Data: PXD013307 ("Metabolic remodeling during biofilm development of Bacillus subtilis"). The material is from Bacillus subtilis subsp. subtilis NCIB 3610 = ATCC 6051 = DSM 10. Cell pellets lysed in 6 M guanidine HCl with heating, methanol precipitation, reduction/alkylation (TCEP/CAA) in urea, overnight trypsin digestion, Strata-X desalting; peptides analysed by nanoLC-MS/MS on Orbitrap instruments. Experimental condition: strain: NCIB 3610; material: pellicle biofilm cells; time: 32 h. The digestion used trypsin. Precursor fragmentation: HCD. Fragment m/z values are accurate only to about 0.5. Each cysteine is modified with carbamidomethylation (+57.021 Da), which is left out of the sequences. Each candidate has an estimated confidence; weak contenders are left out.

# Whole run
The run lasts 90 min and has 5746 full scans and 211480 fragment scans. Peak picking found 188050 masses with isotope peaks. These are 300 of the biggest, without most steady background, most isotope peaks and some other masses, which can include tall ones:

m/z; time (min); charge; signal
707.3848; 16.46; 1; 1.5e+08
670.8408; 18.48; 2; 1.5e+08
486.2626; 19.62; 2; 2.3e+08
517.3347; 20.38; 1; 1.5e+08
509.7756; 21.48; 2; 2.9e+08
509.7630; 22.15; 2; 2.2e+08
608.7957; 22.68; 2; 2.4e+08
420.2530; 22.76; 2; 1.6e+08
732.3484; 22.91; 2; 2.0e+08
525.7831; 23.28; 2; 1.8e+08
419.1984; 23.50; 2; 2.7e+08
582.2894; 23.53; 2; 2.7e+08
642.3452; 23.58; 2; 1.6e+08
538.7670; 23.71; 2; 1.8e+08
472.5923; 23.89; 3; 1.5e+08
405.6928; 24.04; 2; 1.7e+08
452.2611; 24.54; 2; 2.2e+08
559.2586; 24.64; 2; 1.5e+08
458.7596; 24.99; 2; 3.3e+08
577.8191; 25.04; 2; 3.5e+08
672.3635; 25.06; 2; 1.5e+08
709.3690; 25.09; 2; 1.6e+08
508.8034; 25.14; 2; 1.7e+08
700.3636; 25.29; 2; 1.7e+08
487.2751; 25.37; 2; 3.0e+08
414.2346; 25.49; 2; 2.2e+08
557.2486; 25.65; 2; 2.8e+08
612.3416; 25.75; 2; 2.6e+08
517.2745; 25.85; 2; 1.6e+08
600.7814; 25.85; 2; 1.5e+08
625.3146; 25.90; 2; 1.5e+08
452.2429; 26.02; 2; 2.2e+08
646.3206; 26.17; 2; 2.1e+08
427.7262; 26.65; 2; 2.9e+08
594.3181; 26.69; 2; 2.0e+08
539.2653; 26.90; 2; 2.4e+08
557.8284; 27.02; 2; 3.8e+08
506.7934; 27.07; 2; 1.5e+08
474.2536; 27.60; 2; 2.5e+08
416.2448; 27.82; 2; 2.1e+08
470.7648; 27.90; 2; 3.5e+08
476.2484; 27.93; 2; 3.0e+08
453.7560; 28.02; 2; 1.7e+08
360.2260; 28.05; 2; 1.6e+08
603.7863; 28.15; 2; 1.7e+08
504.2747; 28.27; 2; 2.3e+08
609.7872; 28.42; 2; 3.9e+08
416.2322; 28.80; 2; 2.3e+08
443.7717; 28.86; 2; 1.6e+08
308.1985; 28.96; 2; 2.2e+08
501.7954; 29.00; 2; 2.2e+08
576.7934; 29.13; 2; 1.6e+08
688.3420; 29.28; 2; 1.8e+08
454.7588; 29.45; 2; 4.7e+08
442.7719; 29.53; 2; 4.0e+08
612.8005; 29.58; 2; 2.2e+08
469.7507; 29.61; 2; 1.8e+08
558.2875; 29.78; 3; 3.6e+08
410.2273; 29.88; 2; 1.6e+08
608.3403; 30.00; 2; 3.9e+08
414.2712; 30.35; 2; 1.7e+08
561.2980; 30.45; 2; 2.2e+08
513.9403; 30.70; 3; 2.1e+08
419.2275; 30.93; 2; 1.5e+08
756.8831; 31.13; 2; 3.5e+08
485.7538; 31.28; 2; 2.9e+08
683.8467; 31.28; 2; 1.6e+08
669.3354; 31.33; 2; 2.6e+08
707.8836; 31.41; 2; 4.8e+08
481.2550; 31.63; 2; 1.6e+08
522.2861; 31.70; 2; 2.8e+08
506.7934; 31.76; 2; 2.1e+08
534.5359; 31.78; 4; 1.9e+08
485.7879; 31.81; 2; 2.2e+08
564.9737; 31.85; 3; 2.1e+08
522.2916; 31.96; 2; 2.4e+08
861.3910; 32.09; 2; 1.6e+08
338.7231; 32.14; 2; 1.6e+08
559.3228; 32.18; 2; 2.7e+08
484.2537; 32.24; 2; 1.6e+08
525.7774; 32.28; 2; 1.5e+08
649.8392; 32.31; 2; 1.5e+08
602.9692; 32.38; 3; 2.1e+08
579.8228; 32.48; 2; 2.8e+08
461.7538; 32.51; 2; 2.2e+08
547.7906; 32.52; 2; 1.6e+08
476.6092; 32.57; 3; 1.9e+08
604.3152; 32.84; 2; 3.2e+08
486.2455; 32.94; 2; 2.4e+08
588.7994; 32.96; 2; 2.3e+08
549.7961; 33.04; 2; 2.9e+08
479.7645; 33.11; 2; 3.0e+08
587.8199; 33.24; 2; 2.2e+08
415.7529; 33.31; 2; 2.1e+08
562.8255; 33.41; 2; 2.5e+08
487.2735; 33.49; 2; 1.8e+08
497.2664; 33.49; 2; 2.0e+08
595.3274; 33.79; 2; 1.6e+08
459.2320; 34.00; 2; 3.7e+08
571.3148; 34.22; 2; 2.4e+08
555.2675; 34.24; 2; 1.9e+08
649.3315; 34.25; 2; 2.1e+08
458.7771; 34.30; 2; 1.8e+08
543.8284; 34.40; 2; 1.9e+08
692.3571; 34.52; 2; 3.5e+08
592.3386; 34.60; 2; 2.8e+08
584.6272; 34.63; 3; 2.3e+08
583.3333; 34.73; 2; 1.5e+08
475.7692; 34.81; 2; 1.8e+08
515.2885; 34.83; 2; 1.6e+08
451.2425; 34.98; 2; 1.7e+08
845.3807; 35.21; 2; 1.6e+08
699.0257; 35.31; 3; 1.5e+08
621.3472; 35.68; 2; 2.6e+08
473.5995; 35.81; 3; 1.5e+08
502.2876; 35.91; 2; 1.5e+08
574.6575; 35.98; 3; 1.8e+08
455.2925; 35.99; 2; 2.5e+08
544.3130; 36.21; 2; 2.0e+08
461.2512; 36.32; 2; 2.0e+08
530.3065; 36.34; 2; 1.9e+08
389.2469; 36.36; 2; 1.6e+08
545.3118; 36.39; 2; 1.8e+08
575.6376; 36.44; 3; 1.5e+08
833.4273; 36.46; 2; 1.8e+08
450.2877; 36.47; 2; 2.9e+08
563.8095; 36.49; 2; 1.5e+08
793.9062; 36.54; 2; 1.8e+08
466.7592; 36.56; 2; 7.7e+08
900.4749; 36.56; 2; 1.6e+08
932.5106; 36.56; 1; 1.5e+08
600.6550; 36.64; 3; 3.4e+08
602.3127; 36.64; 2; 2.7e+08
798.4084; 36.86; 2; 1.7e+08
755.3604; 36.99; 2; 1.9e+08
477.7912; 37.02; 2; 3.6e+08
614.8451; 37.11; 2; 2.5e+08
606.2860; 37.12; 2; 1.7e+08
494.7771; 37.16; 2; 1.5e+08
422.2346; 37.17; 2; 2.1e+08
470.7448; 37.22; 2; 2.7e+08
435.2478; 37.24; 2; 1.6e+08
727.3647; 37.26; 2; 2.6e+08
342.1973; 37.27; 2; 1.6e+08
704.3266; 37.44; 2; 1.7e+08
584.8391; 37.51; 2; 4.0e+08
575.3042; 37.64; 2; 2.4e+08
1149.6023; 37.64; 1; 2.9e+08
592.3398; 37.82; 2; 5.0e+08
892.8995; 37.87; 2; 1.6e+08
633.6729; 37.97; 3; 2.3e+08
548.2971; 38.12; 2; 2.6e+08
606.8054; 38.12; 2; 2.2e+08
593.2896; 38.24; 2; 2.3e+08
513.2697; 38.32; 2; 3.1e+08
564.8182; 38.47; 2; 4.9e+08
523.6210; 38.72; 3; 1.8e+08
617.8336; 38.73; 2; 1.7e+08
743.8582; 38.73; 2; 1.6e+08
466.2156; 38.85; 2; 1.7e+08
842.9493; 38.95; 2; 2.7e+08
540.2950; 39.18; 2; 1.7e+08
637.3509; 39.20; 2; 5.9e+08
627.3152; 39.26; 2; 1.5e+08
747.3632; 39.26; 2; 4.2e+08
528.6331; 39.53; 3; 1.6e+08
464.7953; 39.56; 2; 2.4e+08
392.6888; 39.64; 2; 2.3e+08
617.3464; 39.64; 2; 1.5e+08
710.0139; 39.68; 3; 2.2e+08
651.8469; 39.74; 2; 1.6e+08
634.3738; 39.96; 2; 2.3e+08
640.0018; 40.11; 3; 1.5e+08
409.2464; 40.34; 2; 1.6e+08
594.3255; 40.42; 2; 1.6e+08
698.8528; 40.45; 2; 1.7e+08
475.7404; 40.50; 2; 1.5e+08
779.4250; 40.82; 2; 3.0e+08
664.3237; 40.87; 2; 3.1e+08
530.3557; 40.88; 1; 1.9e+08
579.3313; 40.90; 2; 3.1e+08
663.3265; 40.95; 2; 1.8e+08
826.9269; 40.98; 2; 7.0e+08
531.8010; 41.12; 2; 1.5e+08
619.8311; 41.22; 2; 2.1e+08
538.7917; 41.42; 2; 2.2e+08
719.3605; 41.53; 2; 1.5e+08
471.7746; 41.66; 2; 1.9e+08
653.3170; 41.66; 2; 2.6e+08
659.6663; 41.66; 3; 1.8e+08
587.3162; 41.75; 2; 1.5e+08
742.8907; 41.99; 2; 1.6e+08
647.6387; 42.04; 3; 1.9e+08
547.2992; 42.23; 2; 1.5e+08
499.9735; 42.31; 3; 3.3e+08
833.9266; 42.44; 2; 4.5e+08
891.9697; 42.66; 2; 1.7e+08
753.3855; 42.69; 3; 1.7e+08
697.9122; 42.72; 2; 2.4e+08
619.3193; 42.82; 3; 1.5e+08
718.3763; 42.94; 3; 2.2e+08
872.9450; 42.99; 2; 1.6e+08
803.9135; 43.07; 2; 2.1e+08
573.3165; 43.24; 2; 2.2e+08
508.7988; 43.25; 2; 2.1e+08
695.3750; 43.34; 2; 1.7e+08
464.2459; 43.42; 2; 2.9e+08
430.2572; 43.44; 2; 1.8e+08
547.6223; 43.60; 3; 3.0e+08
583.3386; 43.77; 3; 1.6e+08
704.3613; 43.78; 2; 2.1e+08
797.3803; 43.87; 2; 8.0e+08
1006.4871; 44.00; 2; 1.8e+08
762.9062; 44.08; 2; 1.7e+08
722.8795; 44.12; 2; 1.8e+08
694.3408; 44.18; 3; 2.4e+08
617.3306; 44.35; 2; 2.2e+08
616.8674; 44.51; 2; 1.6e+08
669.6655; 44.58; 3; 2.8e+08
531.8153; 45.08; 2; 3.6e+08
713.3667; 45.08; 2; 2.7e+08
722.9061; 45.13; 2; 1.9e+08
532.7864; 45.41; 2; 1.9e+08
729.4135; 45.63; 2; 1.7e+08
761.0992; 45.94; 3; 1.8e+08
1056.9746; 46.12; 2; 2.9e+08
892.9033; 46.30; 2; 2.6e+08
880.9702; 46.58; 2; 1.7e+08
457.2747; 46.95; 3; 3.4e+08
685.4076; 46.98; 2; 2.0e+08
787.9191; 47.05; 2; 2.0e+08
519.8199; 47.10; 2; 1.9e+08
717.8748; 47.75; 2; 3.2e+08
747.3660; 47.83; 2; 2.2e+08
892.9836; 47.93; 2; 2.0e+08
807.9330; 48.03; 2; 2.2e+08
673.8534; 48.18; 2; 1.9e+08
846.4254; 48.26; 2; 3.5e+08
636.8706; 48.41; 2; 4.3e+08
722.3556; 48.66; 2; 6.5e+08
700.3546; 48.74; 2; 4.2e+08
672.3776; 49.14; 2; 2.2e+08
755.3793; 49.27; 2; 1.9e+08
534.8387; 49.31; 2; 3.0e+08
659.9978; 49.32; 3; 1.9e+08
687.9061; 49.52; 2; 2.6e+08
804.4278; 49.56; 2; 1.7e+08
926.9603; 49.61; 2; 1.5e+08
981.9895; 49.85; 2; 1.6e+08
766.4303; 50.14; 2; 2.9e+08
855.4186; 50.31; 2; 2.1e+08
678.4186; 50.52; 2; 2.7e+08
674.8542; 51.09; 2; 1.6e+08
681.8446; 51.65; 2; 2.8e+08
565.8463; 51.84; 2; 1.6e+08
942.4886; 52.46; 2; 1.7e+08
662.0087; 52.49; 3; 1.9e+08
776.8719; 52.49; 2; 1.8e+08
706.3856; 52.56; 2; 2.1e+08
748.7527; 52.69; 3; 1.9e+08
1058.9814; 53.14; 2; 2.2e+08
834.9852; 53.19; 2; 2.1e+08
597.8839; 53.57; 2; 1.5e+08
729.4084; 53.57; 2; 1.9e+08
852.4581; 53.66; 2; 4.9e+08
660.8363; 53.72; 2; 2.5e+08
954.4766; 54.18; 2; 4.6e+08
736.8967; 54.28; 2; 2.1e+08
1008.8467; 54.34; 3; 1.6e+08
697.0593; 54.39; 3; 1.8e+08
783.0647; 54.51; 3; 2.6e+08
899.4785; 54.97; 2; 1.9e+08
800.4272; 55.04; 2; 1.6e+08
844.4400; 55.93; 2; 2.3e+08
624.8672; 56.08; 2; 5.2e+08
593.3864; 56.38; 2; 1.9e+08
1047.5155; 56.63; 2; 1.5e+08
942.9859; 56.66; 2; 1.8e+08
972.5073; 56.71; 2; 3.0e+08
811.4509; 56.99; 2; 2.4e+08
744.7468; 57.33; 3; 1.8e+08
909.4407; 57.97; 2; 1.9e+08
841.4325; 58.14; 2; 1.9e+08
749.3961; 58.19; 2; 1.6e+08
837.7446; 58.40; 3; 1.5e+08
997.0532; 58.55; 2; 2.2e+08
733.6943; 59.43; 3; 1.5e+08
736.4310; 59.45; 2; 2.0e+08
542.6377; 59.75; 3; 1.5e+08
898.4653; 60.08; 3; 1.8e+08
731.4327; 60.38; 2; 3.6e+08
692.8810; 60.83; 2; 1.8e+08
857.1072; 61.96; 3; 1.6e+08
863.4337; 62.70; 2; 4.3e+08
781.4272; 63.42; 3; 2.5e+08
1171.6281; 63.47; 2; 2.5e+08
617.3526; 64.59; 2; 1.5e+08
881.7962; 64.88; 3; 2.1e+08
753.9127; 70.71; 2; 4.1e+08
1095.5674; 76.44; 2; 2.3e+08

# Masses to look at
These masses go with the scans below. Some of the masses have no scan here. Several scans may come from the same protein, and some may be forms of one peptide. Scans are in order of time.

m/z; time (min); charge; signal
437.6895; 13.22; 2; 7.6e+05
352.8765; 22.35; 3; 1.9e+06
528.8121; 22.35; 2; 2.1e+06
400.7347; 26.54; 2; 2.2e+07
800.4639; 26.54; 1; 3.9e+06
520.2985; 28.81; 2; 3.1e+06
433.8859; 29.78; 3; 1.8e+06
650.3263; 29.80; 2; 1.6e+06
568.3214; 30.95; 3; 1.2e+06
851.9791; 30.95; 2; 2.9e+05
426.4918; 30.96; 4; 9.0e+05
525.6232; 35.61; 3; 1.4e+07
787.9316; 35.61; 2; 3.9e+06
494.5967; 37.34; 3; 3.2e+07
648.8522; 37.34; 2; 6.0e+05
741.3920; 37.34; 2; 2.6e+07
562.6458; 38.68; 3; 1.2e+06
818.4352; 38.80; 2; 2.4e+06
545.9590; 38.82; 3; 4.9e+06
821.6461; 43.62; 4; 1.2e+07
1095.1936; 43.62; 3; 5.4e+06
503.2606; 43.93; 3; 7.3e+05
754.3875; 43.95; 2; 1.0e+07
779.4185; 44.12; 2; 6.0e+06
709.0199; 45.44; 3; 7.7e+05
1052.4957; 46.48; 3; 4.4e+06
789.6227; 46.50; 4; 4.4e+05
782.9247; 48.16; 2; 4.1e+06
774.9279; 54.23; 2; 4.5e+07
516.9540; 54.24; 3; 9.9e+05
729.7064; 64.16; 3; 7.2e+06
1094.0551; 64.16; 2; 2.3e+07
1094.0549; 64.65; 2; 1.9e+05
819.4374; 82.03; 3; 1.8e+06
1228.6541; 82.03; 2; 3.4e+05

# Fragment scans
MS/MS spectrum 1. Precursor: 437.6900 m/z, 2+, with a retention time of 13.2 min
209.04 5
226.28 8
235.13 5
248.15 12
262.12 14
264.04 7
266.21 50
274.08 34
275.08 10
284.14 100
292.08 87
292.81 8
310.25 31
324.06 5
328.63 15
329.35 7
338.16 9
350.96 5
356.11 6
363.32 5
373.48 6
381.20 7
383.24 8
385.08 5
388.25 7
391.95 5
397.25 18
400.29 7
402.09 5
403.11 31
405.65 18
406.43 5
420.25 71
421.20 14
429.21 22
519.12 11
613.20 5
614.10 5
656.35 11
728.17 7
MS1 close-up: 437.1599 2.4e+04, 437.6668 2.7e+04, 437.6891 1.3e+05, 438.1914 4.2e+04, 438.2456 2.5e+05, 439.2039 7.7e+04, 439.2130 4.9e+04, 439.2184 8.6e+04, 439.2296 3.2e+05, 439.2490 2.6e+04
Top hit: M(ox)AHAGEDK, 90%
Peak assignments:
262.12 → y2
328.63 → y6 2+
338.16 → b3-H2O
356.11 → b3
519.12 → y5
613.20 → b6
656.35 → y6
728.17 → b7

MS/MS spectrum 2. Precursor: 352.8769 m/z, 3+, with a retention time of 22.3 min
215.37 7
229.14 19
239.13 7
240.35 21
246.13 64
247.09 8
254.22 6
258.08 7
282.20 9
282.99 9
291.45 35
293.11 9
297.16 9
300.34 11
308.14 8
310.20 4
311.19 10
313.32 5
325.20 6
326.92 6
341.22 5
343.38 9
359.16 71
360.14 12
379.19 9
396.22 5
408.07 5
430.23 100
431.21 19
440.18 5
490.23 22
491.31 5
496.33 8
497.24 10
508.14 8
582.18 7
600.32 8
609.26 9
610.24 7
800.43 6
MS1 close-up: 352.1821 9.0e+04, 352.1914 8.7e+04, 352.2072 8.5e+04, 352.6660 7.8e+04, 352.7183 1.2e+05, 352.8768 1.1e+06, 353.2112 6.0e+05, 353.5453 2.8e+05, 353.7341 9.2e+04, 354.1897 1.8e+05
Top hit: QKAEGLAIAR, 99%
Peak assignments:
239.13 → b2-H2O
246.13 → y2
311.19 → b3-NH3
359.16 → y3
360.14 → y3 iso1
430.23 → y4
431.21 → y4 iso1
440.18 → b4-NH3
600.32 → y6
609.26 → b6-H2O
800.43 → y8

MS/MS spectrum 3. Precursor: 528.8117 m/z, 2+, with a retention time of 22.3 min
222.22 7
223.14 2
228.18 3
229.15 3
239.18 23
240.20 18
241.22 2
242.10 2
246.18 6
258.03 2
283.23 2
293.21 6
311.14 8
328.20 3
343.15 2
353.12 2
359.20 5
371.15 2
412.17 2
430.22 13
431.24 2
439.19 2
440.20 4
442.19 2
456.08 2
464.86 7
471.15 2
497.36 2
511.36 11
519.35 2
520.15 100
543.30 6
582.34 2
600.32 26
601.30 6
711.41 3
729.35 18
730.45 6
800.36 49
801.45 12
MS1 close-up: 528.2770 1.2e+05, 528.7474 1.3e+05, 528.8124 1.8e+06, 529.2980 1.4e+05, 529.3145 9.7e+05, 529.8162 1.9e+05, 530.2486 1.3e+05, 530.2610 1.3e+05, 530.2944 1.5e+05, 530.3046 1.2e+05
The same neutral mass as scan 2, at another charge and at about the same time. Recurring here: that scan's y2, y3, y4, y6 and y8.
Top hit: QKAEGLAIAR, 99%
Peak assignments:
228.18 → y2-H2O
239.18 → b2-H2O
246.18 → y2
311.14 → b3-NH3
328.20 → b3
359.20 → y3
412.17 → y4-H2O
430.22 → y4
431.24 → y4 iso1
439.19 → b4-H2O
440.20 → b4-NH3
464.86 → y9 2+
520.15 → prec-H2O 2+
543.30 → y5
582.34 → y6-H2O
600.32 → y6
601.30 → y6 iso1
711.41 → y7-H2O
729.35 → y7
730.45 → y7 iso1
800.36 → y8
801.45 → y8 iso1

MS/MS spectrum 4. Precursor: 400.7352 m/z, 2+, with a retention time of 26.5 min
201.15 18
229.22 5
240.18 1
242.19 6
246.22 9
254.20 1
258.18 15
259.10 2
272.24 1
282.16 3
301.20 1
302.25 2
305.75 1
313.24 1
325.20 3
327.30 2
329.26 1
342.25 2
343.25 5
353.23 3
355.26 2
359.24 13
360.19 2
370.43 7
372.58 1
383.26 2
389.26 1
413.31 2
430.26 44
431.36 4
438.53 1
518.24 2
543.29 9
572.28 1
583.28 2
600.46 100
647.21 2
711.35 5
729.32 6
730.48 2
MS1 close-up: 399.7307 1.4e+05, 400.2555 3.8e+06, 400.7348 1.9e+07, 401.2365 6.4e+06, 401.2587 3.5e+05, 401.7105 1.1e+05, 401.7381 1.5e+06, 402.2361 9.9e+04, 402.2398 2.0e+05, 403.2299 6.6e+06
Relative to scan 3, this peptide measures about 256.15 Da lighter. The peaks in common include that scan's y2, y3, y4, y5, y6 and y7.
Top hit: AEGLAIAR, 99%
Peak assignments:
201.15 → b2
229.22 → y2-NH3
246.22 → y2
258.18 → b3
342.25 → y3-NH3
343.25 → a4
353.23 → b4-H2O
359.24 → y3
360.19 → y3 iso1
430.26 → y4
431.36 → y4 iso1
543.29 → y5
600.46 → y6
711.35 → y7-H2O
729.32 → y7
730.48 → y7 iso1

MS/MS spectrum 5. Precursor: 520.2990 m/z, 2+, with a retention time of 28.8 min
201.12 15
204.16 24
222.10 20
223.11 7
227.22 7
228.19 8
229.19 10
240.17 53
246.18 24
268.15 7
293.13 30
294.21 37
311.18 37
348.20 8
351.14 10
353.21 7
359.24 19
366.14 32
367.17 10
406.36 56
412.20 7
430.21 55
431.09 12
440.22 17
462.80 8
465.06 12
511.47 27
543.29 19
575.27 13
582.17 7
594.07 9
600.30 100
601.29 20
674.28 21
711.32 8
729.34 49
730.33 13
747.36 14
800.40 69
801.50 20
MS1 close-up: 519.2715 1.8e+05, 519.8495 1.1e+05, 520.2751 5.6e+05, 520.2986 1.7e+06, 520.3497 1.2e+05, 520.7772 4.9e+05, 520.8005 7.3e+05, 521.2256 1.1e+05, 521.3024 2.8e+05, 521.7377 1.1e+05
Compared with scan 3, this peptide measures about 17.03 Da lighter. Recurring here: scan 3's y2, y3, y4, y5, y6, y7 and y8. Shifted by that mass: that scan's b3 to 311.18.
Top hit: (pyro)-QKAEGLAIAR, 99%
Peak assignments:
222.10 → b2-H2O
228.19 → y2-H2O
229.19 → y2-NH3
240.17 → b2
246.18 → y2
293.13 → b3-H2O
294.21 → b3-NH3
311.18 → b3
359.24 → y3
430.21 → y4
431.09 → y4 iso1
440.22 → b4
511.47 → prec-H2O 2+
543.29 → y5
600.30 → y6
601.29 → y6 iso1
729.34 → y7
730.33 → y7 iso1
800.40 → y8
801.50 → y8 iso1

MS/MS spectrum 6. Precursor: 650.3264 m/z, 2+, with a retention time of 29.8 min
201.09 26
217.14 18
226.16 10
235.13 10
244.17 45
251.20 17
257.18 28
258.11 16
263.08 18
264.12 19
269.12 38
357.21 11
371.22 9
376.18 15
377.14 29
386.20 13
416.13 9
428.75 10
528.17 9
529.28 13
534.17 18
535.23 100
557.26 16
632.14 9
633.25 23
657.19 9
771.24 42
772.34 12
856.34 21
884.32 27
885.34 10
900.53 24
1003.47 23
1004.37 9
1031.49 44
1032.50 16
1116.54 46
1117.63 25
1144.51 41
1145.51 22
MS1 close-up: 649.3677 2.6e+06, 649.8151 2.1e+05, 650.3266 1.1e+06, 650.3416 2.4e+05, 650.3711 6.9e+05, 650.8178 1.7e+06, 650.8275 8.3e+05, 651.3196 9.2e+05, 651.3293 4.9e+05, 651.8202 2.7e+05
Top hit: DEQRQNIFLH, 99%
Peak assignments:
217.14 → a2
269.12 → y2
386.20 → y6 2+ or b6 2+
416.13 → y3
528.17 → y8 2+
529.28 → y4
657.19 → b5
771.24 → b6 or y6
856.34 → a7
884.32 → b7
885.34 → b7 iso1
1003.47 → a8
1031.49 → b8
1032.50 → b8 iso1
1116.54 → a9
1144.51 → b9
1145.51 → b9 iso1

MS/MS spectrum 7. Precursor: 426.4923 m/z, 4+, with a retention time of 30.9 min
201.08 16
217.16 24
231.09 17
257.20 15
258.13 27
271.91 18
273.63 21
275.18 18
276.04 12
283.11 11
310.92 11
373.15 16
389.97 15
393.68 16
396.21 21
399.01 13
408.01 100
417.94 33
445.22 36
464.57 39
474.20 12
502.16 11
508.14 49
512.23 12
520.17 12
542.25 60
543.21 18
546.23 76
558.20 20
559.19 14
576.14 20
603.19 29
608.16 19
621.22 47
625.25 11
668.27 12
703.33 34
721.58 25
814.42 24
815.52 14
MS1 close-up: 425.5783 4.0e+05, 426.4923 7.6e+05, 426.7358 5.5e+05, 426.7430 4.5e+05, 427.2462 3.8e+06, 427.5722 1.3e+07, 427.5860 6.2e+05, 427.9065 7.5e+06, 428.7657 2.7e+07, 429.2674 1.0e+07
Top hit: QFNEGLSLSGKPLGKK, 99%
Peak assignments:
258.13 → y2-NH3 or b2-H2O
275.18 → y2
408.01 → y8 2+
445.22 → y4
464.57 → y9 2+
502.16 → b4-NH3
508.14 → y10 2+ or b10-H2O 2+
542.25 → y5
543.21 → y5 iso1
558.20 → b5-H2O
576.14 → b5
814.42 → y8
815.52 → y8 iso1

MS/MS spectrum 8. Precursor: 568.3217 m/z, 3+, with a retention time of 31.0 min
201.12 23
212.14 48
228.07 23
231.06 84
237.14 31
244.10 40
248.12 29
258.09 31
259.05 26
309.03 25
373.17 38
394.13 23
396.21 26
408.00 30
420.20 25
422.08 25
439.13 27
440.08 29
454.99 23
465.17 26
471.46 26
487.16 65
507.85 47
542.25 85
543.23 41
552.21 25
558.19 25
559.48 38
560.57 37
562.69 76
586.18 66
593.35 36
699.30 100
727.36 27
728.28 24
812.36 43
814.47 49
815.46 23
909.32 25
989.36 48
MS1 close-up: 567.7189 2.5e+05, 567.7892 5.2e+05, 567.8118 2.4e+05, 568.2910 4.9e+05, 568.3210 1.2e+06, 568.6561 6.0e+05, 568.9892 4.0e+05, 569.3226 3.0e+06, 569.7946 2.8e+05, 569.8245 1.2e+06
The same neutral mass as scan 7, in a different charge state and at about the same time. Shared peaks include that scan's y5, y8 and y8 2+.
Top hit: QFNEGLSLSGKPLGKK, 90%
Peak assignments:
248.12 → a2
258.09 → b2-H2O or y2-NH3
408.00 → y8 2+
507.85 → y10 2+
542.25 → y5
543.23 → y5 iso1
558.19 → b5-H2O
593.35 → y12 2+
727.36 → y7
814.47 → y8
815.46 → y8 iso1

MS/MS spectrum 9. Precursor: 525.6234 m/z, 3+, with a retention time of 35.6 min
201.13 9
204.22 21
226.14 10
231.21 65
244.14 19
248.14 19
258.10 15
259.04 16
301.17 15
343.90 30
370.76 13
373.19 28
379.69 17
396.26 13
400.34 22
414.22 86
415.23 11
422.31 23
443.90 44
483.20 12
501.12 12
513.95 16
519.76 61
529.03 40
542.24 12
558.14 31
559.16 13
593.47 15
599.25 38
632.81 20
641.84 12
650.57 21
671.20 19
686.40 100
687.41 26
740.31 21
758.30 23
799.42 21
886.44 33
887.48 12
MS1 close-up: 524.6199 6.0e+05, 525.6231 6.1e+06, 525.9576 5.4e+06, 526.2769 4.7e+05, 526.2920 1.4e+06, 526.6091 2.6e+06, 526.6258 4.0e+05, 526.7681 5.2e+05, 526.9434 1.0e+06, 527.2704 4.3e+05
Relative to scan 7, the neutral mass is about 128.09 Da lighter. Shifted by that mass, divided by the ion's charge: that scan's y5 to 414.22 (y4 here), y8 2+ to 343.90 (y7 2+ here), y9 2+ to 400.34 (y8 2+ here).
Top hit: QFNEGLSLSGKPLGK, 99%
Peak assignments:
204.22 → y2
248.14 → a2
258.10 → b2-H2O
259.04 → b2-NH3
343.90 → y7 2+
379.69 → b7-H2O 2+
396.26 → y4-H2O or y12 3+
400.34 → y8 2+
414.22 → y4
415.23 → y4 iso1
443.90 → y9 2+
483.20 → y14 3+
501.12 → b4-H2O
519.76 → prec-H2O 3+
529.03 → y11 2+
542.24 → y5
558.14 → b5-H2O
593.47 → y12 2+
599.25 → y6
650.57 → y13 2+
671.20 → b6-H2O
686.40 → y7 or b13 2+
758.30 → b7-H2O
799.42 → y8
886.44 → y9
887.48 → y9 iso1

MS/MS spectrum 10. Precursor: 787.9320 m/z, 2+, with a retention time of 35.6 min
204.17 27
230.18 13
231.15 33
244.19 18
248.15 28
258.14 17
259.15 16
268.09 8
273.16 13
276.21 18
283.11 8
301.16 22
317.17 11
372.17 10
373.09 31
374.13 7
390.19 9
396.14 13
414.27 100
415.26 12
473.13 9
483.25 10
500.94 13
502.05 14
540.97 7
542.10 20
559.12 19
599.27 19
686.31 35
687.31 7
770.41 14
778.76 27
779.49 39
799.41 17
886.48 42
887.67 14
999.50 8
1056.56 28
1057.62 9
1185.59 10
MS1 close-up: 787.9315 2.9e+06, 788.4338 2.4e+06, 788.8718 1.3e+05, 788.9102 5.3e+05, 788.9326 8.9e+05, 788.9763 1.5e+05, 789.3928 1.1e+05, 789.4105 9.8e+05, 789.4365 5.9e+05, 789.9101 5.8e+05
Same neutral mass as scan 9, in a different charge state and at about the same time. Shared peaks include scan 9's y2, y4, y6, y8 and y9.
Top hit: QFNEGLSLSGKPLGK, 99%
Peak assignments:
204.17 → y2
248.15 → a2
258.14 → b2-H2O
276.21 → b2
317.17 → y3
372.17 → b3-H2O
373.09 → b3-NH3
374.13 → b3-NH3 iso1
390.19 → b3
396.14 → y4-H2O
414.27 → y4
415.26 → y4 iso1
502.05 → b4-NH3
559.12 → b5-NH3
599.27 → y6
686.31 → y7
687.31 → y7 iso1
778.76 → prec-H2O 2+
799.41 → y8
886.48 → y9
887.67 → y9 iso1
999.50 → y10
1056.56 → y11
1057.62 → y11 iso1
1185.59 → y12

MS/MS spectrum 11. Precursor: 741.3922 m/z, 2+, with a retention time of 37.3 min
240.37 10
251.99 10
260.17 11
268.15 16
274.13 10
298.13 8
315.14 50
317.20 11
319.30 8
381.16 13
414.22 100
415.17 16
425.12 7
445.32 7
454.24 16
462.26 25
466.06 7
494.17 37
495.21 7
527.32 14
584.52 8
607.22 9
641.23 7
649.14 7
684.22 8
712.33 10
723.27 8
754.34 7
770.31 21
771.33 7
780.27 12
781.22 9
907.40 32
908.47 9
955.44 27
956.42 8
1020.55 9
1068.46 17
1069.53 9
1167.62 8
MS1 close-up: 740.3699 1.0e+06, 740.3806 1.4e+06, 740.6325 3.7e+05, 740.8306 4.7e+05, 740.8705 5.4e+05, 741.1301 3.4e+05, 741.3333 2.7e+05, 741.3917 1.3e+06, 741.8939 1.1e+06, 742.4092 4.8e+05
Top hit: NAEFIHNEIPGIK, 99%
Peak assignments:
260.17 → y2
298.13 → b3-NH3
315.14 → b3
317.20 → y3
414.22 → y4
415.17 → y4 iso1
454.24 → y8 2+
462.26 → b4
527.32 → y5
584.52 → y10 2+
649.14 → y11 2+
712.33 → b6
770.31 → y7
771.33 → y7 iso1
907.40 → y8
908.47 → y8 iso1
955.44 → b8
956.42 → b8 iso1
1020.55 → y9
1068.46 → b9
1069.53 → b9 iso1
1167.62 → y10

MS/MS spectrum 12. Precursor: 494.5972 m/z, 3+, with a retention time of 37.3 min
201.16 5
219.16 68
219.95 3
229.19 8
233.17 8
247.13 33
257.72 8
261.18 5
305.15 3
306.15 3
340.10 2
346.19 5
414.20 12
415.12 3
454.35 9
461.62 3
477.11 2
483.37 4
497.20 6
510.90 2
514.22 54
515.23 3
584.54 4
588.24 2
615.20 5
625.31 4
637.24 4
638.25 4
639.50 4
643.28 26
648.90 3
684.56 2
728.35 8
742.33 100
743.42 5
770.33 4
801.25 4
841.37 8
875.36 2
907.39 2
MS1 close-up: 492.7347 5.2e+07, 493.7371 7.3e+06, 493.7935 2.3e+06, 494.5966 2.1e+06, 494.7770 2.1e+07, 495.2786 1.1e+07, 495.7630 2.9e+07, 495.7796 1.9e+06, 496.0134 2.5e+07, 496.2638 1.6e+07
The same neutral mass as scan 11, in a different charge state and at about the same time. Shared peaks include scan 11's y4, y7, y8, y8 2+, y10 2+ and y11 2+.
Top hit: NAEFIHNEIPGIK, 90%
Peak assignments:
414.20 → y4
415.12 → y4 iso1
454.35 → y8 2+
510.90 → y9 2+
584.54 → y10 2+
648.90 → y11 2+
684.56 → y12 2+
770.33 → y7
907.39 → y8

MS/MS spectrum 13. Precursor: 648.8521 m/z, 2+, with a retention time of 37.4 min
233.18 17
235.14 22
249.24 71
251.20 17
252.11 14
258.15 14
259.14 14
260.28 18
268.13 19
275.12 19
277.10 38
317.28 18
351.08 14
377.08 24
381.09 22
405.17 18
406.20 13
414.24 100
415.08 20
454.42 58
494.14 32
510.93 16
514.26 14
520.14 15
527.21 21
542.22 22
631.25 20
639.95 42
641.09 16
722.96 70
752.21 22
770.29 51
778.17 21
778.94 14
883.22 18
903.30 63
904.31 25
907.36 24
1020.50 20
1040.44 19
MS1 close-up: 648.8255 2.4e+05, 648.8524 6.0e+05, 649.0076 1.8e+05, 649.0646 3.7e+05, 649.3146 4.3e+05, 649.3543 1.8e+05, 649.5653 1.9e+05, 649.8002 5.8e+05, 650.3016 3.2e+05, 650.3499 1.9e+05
Relative to scan 12, the neutral mass is about 185.08 Da lighter. The two peak together, so the shorter may have broken off the longer in the ion source. The peaks in common include scan 12's y4, y8, y8 2+ and y9 2+.
Top hit: EFIHNEIPGIK, 99%
Peak assignments:
249.24 → a2
260.28 → y2
277.10 → b2
317.28 → y3
414.24 → y4
415.08 → y4 iso1
454.42 → y8 2+
510.93 → y9 2+
527.21 → b4 or y5
639.95 → prec-H2O 2+
752.21 → b6-H2O
770.29 → y7 or b6
883.22 → b7
907.36 → y8
1020.50 → y9

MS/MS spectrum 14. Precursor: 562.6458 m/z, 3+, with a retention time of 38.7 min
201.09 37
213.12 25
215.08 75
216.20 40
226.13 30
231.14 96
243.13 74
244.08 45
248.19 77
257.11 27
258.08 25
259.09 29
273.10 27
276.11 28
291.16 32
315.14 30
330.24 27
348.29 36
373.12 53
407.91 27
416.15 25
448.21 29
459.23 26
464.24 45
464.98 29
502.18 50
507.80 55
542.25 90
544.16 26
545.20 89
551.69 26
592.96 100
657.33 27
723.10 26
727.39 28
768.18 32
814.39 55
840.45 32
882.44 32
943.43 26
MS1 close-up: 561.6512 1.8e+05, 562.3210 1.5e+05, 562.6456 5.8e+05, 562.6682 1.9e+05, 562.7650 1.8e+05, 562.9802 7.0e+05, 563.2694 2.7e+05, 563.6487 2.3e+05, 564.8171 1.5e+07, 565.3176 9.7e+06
Compared with scan 7, the neutral mass is about 17.02 Da lighter. Recurring here: scan 7's y5, y8, y8 2+ and y9 2+.
Top hit: (pyro)-QFNEGLSLSGKPLGKK, 99%
Peak assignments:
231.14 → a2
257.11 → y2-H2O
259.09 → b2
373.12 → b3
407.91 → y8 2+
464.24 → y9 2+
502.18 → b4
507.80 → y10 2+
542.25 → y5
592.96 → y12 2+
657.33 → y13 2+
727.39 → y7
814.39 → y8

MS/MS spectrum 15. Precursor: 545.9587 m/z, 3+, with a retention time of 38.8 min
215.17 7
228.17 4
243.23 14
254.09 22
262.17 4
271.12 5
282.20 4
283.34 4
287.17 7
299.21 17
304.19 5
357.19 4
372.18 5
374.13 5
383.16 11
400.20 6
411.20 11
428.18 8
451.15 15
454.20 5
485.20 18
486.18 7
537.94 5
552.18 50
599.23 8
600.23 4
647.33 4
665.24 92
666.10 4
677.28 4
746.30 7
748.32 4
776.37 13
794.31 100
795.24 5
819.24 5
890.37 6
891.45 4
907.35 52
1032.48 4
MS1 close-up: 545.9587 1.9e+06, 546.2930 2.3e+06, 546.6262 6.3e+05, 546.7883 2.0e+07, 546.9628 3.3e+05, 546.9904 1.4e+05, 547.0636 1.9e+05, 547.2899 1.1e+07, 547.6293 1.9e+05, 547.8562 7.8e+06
Top hit: KTNFSVAAAFNPNVR, 90%
Peak assignments:
243.23 → y4 2+
485.20 → y4
486.18 → y4 iso1
599.23 → y5
600.23 → y5 iso1
677.28 → b6
746.30 → y6
748.32 → b7
819.24 → b8
890.37 → b9
891.45 → b9 iso1

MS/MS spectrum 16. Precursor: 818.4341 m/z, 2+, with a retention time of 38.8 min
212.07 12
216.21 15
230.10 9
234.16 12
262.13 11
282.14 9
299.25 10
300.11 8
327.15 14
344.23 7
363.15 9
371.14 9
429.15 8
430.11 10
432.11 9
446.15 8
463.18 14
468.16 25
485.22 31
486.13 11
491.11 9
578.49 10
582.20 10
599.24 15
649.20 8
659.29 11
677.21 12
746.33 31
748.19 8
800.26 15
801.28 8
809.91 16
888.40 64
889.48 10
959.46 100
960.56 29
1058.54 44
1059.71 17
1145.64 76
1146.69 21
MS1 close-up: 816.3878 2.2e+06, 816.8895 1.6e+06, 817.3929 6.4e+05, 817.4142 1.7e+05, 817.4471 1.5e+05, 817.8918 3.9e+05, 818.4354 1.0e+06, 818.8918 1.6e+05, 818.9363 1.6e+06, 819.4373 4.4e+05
Same neutral mass as scan 15, in a different charge state and at about the same time. Shared peaks include scan 15's b6, b7, y4, y5 and y6.
Top hit: KTNFSVAAAFNPNVR, 99%
Peak assignments:
212.07 → b2-H2O
230.10 → b2
327.15 → b3-NH3
344.23 → b3
371.14 → y3-NH3
463.18 → a4
468.16 → y4-NH3
485.22 → y4
486.13 → y4 iso1
491.11 → b4
582.20 → y5-NH3
599.24 → y5
649.20 → a6
659.29 → b6-H2O
677.21 → b6
746.33 → y6
748.19 → b7
800.26 → y7-NH3
801.28 → y7-NH3 iso1
888.40 → y8
889.48 → y8 iso1
959.46 → y9
960.56 → y9 iso1
1058.54 → y10
1059.71 → y10 iso1
1145.64 → y11
1146.69 → y11 iso1

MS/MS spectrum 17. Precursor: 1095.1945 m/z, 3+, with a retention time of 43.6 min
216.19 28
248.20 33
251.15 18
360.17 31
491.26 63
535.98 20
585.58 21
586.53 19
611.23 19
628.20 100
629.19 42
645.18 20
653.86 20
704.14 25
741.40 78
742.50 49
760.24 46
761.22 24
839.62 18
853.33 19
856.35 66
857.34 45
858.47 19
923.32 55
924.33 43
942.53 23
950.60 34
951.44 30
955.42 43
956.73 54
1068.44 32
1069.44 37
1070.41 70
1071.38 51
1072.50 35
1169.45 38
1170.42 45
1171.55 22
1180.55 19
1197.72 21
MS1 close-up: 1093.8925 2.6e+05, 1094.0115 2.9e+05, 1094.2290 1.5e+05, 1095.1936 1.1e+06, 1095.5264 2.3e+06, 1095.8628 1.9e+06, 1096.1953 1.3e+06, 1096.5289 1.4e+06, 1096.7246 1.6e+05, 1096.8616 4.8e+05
Top hit: KIDCGADYFVSQPVYSEQQLVDIHNETK, 99%
Peak assignments:
248.20 → y2
491.26 → y4
535.98 → b9 2+
585.58 → b10 2+
611.23 → y5-NH3
628.20 → y5
629.19 → y5 iso1
645.18 → b6
741.40 → y6
760.24 → b7
761.22 → b7 iso1
856.35 → y7
857.34 → y7 iso1
923.32 → b8
950.60 → y16 2+
955.42 → y8
1068.44 → y9
1070.41 → b9
1071.38 → b9 iso1
1169.45 → b10

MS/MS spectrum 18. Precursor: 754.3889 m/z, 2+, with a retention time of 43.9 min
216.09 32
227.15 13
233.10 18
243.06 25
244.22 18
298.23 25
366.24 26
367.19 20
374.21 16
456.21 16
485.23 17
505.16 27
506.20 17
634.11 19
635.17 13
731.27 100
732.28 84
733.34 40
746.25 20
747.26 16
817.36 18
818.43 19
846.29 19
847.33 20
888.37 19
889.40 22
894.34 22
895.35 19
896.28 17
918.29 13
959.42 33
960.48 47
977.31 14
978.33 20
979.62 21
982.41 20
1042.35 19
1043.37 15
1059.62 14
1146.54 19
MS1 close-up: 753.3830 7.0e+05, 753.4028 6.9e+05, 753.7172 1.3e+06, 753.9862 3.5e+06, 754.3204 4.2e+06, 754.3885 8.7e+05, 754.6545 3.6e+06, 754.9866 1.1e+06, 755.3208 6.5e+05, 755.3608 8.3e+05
Against scan 16, the neutral mass is about 128.09 Da lighter. The peaks in common include that scan's y4, y6, y8 and y9. Shifted by that mass: that scan's b3 to 216.09 (b2 here).
Top hit: TNFSVAAAFNPNVR, 90%
Peak assignments:
216.09 → b2
485.23 → y4
746.25 → y6
817.36 → y7
888.37 → y8
959.42 → y9

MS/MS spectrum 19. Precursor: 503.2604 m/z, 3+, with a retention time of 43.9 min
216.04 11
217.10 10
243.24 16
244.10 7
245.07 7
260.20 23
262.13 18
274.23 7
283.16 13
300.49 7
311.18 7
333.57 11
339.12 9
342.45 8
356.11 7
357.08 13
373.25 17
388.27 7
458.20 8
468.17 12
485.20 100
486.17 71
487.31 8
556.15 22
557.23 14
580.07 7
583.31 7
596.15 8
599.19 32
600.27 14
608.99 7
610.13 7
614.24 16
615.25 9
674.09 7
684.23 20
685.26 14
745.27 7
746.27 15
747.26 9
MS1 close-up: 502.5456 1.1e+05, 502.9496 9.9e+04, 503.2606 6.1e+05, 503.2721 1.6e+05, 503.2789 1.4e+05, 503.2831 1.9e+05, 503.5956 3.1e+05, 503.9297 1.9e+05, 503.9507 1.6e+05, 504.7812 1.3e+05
The same neutral mass as scan 18, at another charge and at about the same time. The peaks in common include that scan's b2, y4 and y6.
Top hit: TNFSVAAAFNPNVR, 90%
Peak assignments:
216.04 → b2
243.24 → y4 2+
274.23 → y2
388.27 → y3
468.17 → y4-NH3
485.20 → y4
599.19 → y5
600.27 → y5 iso1
745.27 → b8-NH3
746.27 → y6
747.26 → y6 iso1

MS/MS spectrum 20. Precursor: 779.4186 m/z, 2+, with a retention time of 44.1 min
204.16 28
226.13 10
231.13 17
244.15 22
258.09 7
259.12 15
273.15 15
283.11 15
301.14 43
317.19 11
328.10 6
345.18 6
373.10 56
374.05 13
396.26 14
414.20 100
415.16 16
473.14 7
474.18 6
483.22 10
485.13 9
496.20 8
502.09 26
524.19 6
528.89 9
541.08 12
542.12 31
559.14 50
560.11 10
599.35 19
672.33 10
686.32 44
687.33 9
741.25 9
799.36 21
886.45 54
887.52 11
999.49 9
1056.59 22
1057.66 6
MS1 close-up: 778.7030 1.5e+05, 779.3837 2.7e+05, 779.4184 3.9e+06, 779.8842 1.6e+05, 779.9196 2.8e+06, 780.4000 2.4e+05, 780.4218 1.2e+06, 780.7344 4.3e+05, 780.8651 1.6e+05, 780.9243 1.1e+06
Compared with scan 9, the neutral mass is about 17.03 Da lighter. Shared peaks include that scan's y2, y4, y6, y8, y9 and y11 2+.
Top hit: (pyro)-QFNEGLSLSGKPLGK, 99%
Peak assignments:
204.16 → y2
231.13 → a2
259.12 → b2
317.19 → y3
345.18 → a3
373.10 → b3
374.05 → b3 iso1
396.26 → y4-H2O
414.20 → y4
415.16 → y4 iso1
485.13 → b4-NH3
502.09 → b4
524.19 → y5-H2O
528.89 → y11 2+
541.08 → b5-H2O
542.12 → b5-NH3
559.14 → b5
560.11 → b5 iso1
599.35 → y6
672.33 → b6
686.32 → y7
687.33 → y7 iso1
741.25 → b7-H2O
799.36 → y8
886.45 → y9
887.52 → y9 iso1
999.49 → y10
1056.59 → y11
1057.66 → y11 iso1

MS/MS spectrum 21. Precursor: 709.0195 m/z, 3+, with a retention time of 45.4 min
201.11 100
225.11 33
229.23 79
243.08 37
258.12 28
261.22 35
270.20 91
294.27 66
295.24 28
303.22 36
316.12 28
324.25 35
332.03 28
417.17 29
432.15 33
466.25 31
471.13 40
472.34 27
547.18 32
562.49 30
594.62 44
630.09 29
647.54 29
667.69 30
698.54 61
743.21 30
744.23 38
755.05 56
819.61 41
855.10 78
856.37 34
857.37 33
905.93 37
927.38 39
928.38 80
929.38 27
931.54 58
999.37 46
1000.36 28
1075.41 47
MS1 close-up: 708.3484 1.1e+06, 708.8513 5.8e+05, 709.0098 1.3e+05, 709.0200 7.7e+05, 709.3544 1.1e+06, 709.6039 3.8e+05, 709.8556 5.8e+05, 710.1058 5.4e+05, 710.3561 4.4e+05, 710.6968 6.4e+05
Top hit: SDLTAELTSYIQQKDEQR, 99%
Peak assignments:
303.22 → y2
316.12 → b3
417.17 → b4
432.15 → y3
466.25 → y11 3+ or y7 2+
547.18 → y4
698.54 → y11 2+
755.05 → y12 2+
819.61 → y13 2+
855.10 → y14 2+
905.93 → y15 2+
931.54 → y7

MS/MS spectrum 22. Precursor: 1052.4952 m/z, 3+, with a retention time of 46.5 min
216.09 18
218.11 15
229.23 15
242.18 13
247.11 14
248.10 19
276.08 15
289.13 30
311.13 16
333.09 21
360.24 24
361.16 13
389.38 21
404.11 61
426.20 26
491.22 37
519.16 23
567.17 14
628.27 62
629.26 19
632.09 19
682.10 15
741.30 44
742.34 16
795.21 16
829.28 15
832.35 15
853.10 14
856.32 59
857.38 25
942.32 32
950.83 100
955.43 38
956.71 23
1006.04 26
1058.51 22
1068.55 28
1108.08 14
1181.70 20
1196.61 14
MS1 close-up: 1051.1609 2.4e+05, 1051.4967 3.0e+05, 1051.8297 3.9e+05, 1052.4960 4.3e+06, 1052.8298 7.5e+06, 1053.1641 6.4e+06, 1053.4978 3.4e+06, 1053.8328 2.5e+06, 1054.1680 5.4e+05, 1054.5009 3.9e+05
Against scan 17, this peptide measures about 128.10 Da lighter. Shared peaks include scan 17's y2, y4, y5, y6, y7, y8, y9 and y16 2+. Shifted by that mass: that scan's b7 to 632.09 (b6 here), b8 to 795.21 (b7 here), b9 to 942.32 (b8 here).
Top hit: IDCGADYFVSQPVYSEQQLVDIHNETK, 99%
Peak assignments:
248.10 → y2
491.22 → y4
628.27 → y5
629.26 → y5 iso1
632.09 → b6
741.30 → y6
742.34 → y6 iso1
795.21 → b7
856.32 → y7
857.38 → y7 iso1
942.32 → b8
950.83 → y16 2+
955.43 → y8
1058.51 → y18 2+
1068.55 → y9
1196.61 → y10

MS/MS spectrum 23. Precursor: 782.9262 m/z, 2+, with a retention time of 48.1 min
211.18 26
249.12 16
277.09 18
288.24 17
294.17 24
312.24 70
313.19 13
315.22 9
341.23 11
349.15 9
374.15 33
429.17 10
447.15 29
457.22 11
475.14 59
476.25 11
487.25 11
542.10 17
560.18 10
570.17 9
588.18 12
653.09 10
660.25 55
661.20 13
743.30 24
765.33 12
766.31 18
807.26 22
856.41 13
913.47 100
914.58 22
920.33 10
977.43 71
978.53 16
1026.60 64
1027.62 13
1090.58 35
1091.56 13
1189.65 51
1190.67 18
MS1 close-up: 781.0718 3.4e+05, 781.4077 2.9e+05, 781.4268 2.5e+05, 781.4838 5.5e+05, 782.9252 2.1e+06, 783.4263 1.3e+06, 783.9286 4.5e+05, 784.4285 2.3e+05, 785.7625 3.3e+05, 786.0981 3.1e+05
Top hit: TPIYIGIM(ox)PLTSSR, 99%
Peak assignments:
294.17 → b3-H2O
312.24 → b3
349.15 → y3
447.15 → a4
457.22 → b4-H2O
475.14 → b4
476.25 → b4 iso1
560.18 → a5
570.17 → b5-H2O
588.18 → b5
660.25 → y6
661.20 → y6 iso1
807.26 → y7
920.33 → y8
977.43 → y9
978.53 → y9 iso1
1090.58 → y10
1091.56 → y10 iso1

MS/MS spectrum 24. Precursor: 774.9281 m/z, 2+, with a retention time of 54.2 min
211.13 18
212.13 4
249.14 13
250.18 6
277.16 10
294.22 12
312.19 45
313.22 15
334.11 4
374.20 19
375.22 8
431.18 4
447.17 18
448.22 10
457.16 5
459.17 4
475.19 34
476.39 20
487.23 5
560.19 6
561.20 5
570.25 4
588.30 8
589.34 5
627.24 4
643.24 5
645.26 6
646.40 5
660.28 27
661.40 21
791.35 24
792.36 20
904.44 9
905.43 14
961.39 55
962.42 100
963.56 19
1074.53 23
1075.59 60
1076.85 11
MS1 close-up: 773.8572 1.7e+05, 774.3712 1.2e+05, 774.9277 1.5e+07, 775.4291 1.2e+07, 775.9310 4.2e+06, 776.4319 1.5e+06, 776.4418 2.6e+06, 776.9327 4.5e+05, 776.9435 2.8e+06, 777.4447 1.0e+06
Compared with scan 23, this peptide measures about 16.00 Da lighter. Shared peaks include that scan's b3, b4, b5 and y6. Moved by the same mass: scan 23's y7 to 791.35, y8 to 904.44, y9 to 961.39, y10 to 1074.53.
Top hit: TPIYIGIMPLTSSR, 90%
Peak assignments:
294.22 → b3-H2O
312.19 → b3
447.17 → a4
457.16 → b4-H2O
475.19 → b4
560.19 → a5
570.25 → b5-H2O
588.30 → b5
627.24 → b6-H2O
643.24 → y6-NH3
645.26 → b6
660.28 → y6
791.35 → y7
904.44 → y8
961.39 → y9
1074.53 → y10

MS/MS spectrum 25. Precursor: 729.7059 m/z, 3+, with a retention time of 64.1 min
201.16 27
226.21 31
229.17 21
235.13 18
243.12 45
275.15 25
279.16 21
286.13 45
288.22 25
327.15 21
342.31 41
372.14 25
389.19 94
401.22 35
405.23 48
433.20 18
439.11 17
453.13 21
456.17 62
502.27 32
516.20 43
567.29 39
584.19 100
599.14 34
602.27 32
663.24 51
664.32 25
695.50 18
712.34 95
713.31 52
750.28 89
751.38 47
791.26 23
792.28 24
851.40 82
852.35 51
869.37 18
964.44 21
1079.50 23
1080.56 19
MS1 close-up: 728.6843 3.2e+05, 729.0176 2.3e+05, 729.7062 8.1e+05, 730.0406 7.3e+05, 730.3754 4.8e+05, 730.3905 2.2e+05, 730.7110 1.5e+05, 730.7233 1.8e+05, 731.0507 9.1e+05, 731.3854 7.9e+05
Top hit: IGDFPGATSVYDLTSFDLIR, 99%
Peak assignments:
201.16 → y3 2+
286.13 → b3
288.22 → y2
401.22 → y3
433.20 → b4
516.20 → y4
663.24 → y5
664.32 → y5 iso1
750.28 → y6
751.38 → y6 iso1
851.40 → y7
852.35 → y7 iso1
869.37 → y16-NH3 2+ or y16-H2O 2+
964.44 → y8
1079.50 → y9
1080.56 → y9 iso1

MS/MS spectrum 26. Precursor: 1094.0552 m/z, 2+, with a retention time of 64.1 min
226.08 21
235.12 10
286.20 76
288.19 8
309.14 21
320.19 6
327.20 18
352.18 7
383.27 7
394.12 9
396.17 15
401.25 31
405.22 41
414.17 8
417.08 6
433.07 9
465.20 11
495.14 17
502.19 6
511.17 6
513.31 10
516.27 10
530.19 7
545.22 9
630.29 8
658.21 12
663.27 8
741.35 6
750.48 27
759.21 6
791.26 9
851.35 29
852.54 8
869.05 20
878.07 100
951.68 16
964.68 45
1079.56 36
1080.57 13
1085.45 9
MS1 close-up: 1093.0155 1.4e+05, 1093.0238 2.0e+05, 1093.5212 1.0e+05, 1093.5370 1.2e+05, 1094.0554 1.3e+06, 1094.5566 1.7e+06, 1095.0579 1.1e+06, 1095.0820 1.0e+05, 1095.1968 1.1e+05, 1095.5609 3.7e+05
The same neutral mass as scan 25, in a different charge state and at about the same time. Recurring here: that scan's y2, y3, y4, y5, y6, y7, y8 and y9.
Top hit: IGDFPGATSVYDLTSFDLIR, 99%
Peak assignments:
286.20 → b3
288.19 → y2
383.27 → y3-H2O
401.25 → y3
405.22 → a4
433.07 → b4
502.19 → a5
516.27 → y4
530.19 → b5
630.29 → a7
658.21 → b7
663.27 → y5
741.35 → b8-H2O
750.48 → y6
759.21 → b8
851.35 → y7
852.54 → y7 iso1
869.05 → y16-H2O 2+
878.07 → y16 2+
951.68 → y17 2+
964.68 → y8
1079.56 → y9
1080.57 → y9 iso1

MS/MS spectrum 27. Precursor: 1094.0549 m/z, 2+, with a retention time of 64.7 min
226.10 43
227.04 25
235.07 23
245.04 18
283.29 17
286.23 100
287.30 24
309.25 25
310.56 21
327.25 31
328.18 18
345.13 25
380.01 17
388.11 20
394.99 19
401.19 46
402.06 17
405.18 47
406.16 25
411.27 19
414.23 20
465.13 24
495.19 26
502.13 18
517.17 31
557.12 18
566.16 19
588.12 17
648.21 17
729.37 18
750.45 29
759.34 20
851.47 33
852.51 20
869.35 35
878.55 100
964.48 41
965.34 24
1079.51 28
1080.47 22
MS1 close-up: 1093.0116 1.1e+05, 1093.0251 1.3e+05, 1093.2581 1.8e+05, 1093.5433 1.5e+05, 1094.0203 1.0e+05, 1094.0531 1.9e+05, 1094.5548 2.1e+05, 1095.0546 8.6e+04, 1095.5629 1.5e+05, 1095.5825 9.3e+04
The same precursor as scan 26. Recurring here: that scan's b3, b8, y3, y6, y7, y8 and y9.
Top hit: IGDFPGATSVYDLTSFDLIR, 90%
Peak assignments:
286.23 → b3
401.19 → y3
402.06 → y3 iso1
405.18 → a4
750.45 → y6
759.34 → b8
851.47 → y7
852.51 → y7 iso1
964.48 → y8
965.34 → y8 iso1
1079.51 → y9
1080.47 → y9 iso1

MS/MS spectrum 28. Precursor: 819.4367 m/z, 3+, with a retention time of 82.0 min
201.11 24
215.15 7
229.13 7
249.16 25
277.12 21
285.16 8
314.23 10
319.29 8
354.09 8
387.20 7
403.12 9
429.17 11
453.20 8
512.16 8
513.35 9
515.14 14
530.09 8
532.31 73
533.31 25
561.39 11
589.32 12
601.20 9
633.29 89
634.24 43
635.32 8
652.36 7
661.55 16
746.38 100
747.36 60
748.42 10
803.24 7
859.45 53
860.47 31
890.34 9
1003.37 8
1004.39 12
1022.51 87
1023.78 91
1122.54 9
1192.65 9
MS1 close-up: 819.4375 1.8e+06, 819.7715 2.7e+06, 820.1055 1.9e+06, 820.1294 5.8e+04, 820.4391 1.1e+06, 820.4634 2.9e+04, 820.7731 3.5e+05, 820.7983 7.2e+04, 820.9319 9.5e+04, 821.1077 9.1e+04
Top hit: SLLDTACELFNGIYLITPFLR, 99%
Peak assignments:
201.11 → b2
215.15 → b4 2+
314.23 → b3
429.17 → b4
512.16 → b5-H2O
515.14 → y4-NH3
530.09 → b5
532.31 → y4
533.31 → y4 iso1
601.20 → b6
633.29 → y5
634.24 → y5 iso1
652.36 → b12-H2O 2+
661.55 → b12 2+
746.38 → y6
747.36 → y6 iso1
859.45 → y7
860.47 → y7 iso1
890.34 → b8
1003.37 → b9
1022.51 → y8
1192.65 → y10

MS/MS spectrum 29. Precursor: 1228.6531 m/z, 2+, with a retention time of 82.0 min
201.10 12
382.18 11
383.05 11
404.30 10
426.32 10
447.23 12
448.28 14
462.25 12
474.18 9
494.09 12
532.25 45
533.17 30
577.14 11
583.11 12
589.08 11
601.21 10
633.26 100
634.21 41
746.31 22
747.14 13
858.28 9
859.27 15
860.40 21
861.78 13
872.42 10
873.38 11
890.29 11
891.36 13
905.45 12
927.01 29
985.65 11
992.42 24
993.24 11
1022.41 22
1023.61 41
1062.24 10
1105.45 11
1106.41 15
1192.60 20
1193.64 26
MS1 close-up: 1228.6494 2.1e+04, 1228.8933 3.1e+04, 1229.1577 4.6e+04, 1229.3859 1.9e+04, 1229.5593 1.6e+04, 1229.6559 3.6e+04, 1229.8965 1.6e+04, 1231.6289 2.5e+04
Same neutral mass as scan 28, at another charge and at about the same time. The peaks in common include that scan's b2, b6, b8, y4, y5, y6, y8 and y10.
Top hit: SLLDTACELFNGIYLITPFLR, 90%
Peak assignments:
201.10 → b2
532.25 → y4
583.11 → b6-H2O
601.21 → b6
633.26 → y5
634.21 → y5 iso1
746.31 → y6
747.14 → y6 iso1
872.42 → b8-H2O
890.29 → b8
1022.41 → y8
1192.60 → y10

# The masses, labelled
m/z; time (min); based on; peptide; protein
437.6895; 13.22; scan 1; M(ox)AHAGEDK; yitJ
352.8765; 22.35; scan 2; QKAEGLAIAR; yitJ
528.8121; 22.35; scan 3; QKAEGLAIAR; yitJ
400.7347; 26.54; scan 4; AEGLAIAR; yitJ
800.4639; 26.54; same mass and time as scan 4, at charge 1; AEGLAIAR; yitJ
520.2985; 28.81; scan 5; (pyro)-QKAEGLAIAR; yitJ
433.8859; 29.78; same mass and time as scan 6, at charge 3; DEQRQNIFLH; yitJ
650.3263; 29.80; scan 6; DEQRQNIFLH; yitJ
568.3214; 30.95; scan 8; QFNEGLSLSGKPLGKK; yitJ
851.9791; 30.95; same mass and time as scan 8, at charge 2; QFNEGLSLSGKPLGKK; yitJ
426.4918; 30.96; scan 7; QFNEGLSLSGKPLGKK; yitJ
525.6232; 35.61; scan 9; QFNEGLSLSGKPLGK; yitJ
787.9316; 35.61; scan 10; QFNEGLSLSGKPLGK; yitJ
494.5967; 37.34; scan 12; NAEFIHNEIPGIK; yitJ
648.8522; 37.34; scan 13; EFIHNEIPGIK; yitJ
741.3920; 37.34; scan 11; NAEFIHNEIPGIK; yitJ
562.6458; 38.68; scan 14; (pyro)-QFNEGLSLSGKPLGKK; yitJ
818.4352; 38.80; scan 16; KTNFSVAAAFNPNVR; yitJ
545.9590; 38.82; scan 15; KTNFSVAAAFNPNVR; yitJ
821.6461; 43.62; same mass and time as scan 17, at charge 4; KIDCGADYFVSQPVYSEQQLVDIHNETK; yitJ
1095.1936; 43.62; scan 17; KIDCGADYFVSQPVYSEQQLVDIHNETK; yitJ
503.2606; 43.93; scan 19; TNFSVAAAFNPNVR; yitJ
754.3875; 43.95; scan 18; TNFSVAAAFNPNVR; yitJ
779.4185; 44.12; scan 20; (pyro)-QFNEGLSLSGKPLGK; yitJ
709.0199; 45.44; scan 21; SDLTAELTSYIQQKDEQR; yitJ
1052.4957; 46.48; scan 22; IDCGADYFVSQPVYSEQQLVDIHNETK; yitJ
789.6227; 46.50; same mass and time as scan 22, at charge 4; IDCGADYFVSQPVYSEQQLVDIHNETK; yitJ
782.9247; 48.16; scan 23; TPIYIGIM(ox)PLTSSR; yitJ
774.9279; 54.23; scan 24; TPIYIGIMPLTSSR; yitJ
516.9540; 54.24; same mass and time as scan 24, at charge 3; TPIYIGIMPLTSSR; yitJ
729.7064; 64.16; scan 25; IGDFPGATSVYDLTSFDLIR; yitJ
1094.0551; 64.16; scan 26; IGDFPGATSVYDLTSFDLIR; yitJ
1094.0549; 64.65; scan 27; IGDFPGATSVYDLTSFDLIR; yitJ
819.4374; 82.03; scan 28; SLLDTACELFNGIYLITPFLR; yitJ
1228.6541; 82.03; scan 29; SLLDTACELFNGIYLITPFLR; yitJ

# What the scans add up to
- Scans 1, 2, 3, 4, 5, 6, 7, 8, 9, 10, 11, 12, 13, 14, 15, 16, 17, 18, 19, 20, 21, 22, 23, 24, 25, 26, 27, 28 and 29: 16 peptides of Bifunctional homocysteine S-methyltransferase/5,10-methylenetetrahydrofolate reductase (yitJ, O06745). These scans cover residues 418-437, 441-470, 482-509, 513-539, 548-555 and 558-612 of its 612 residues.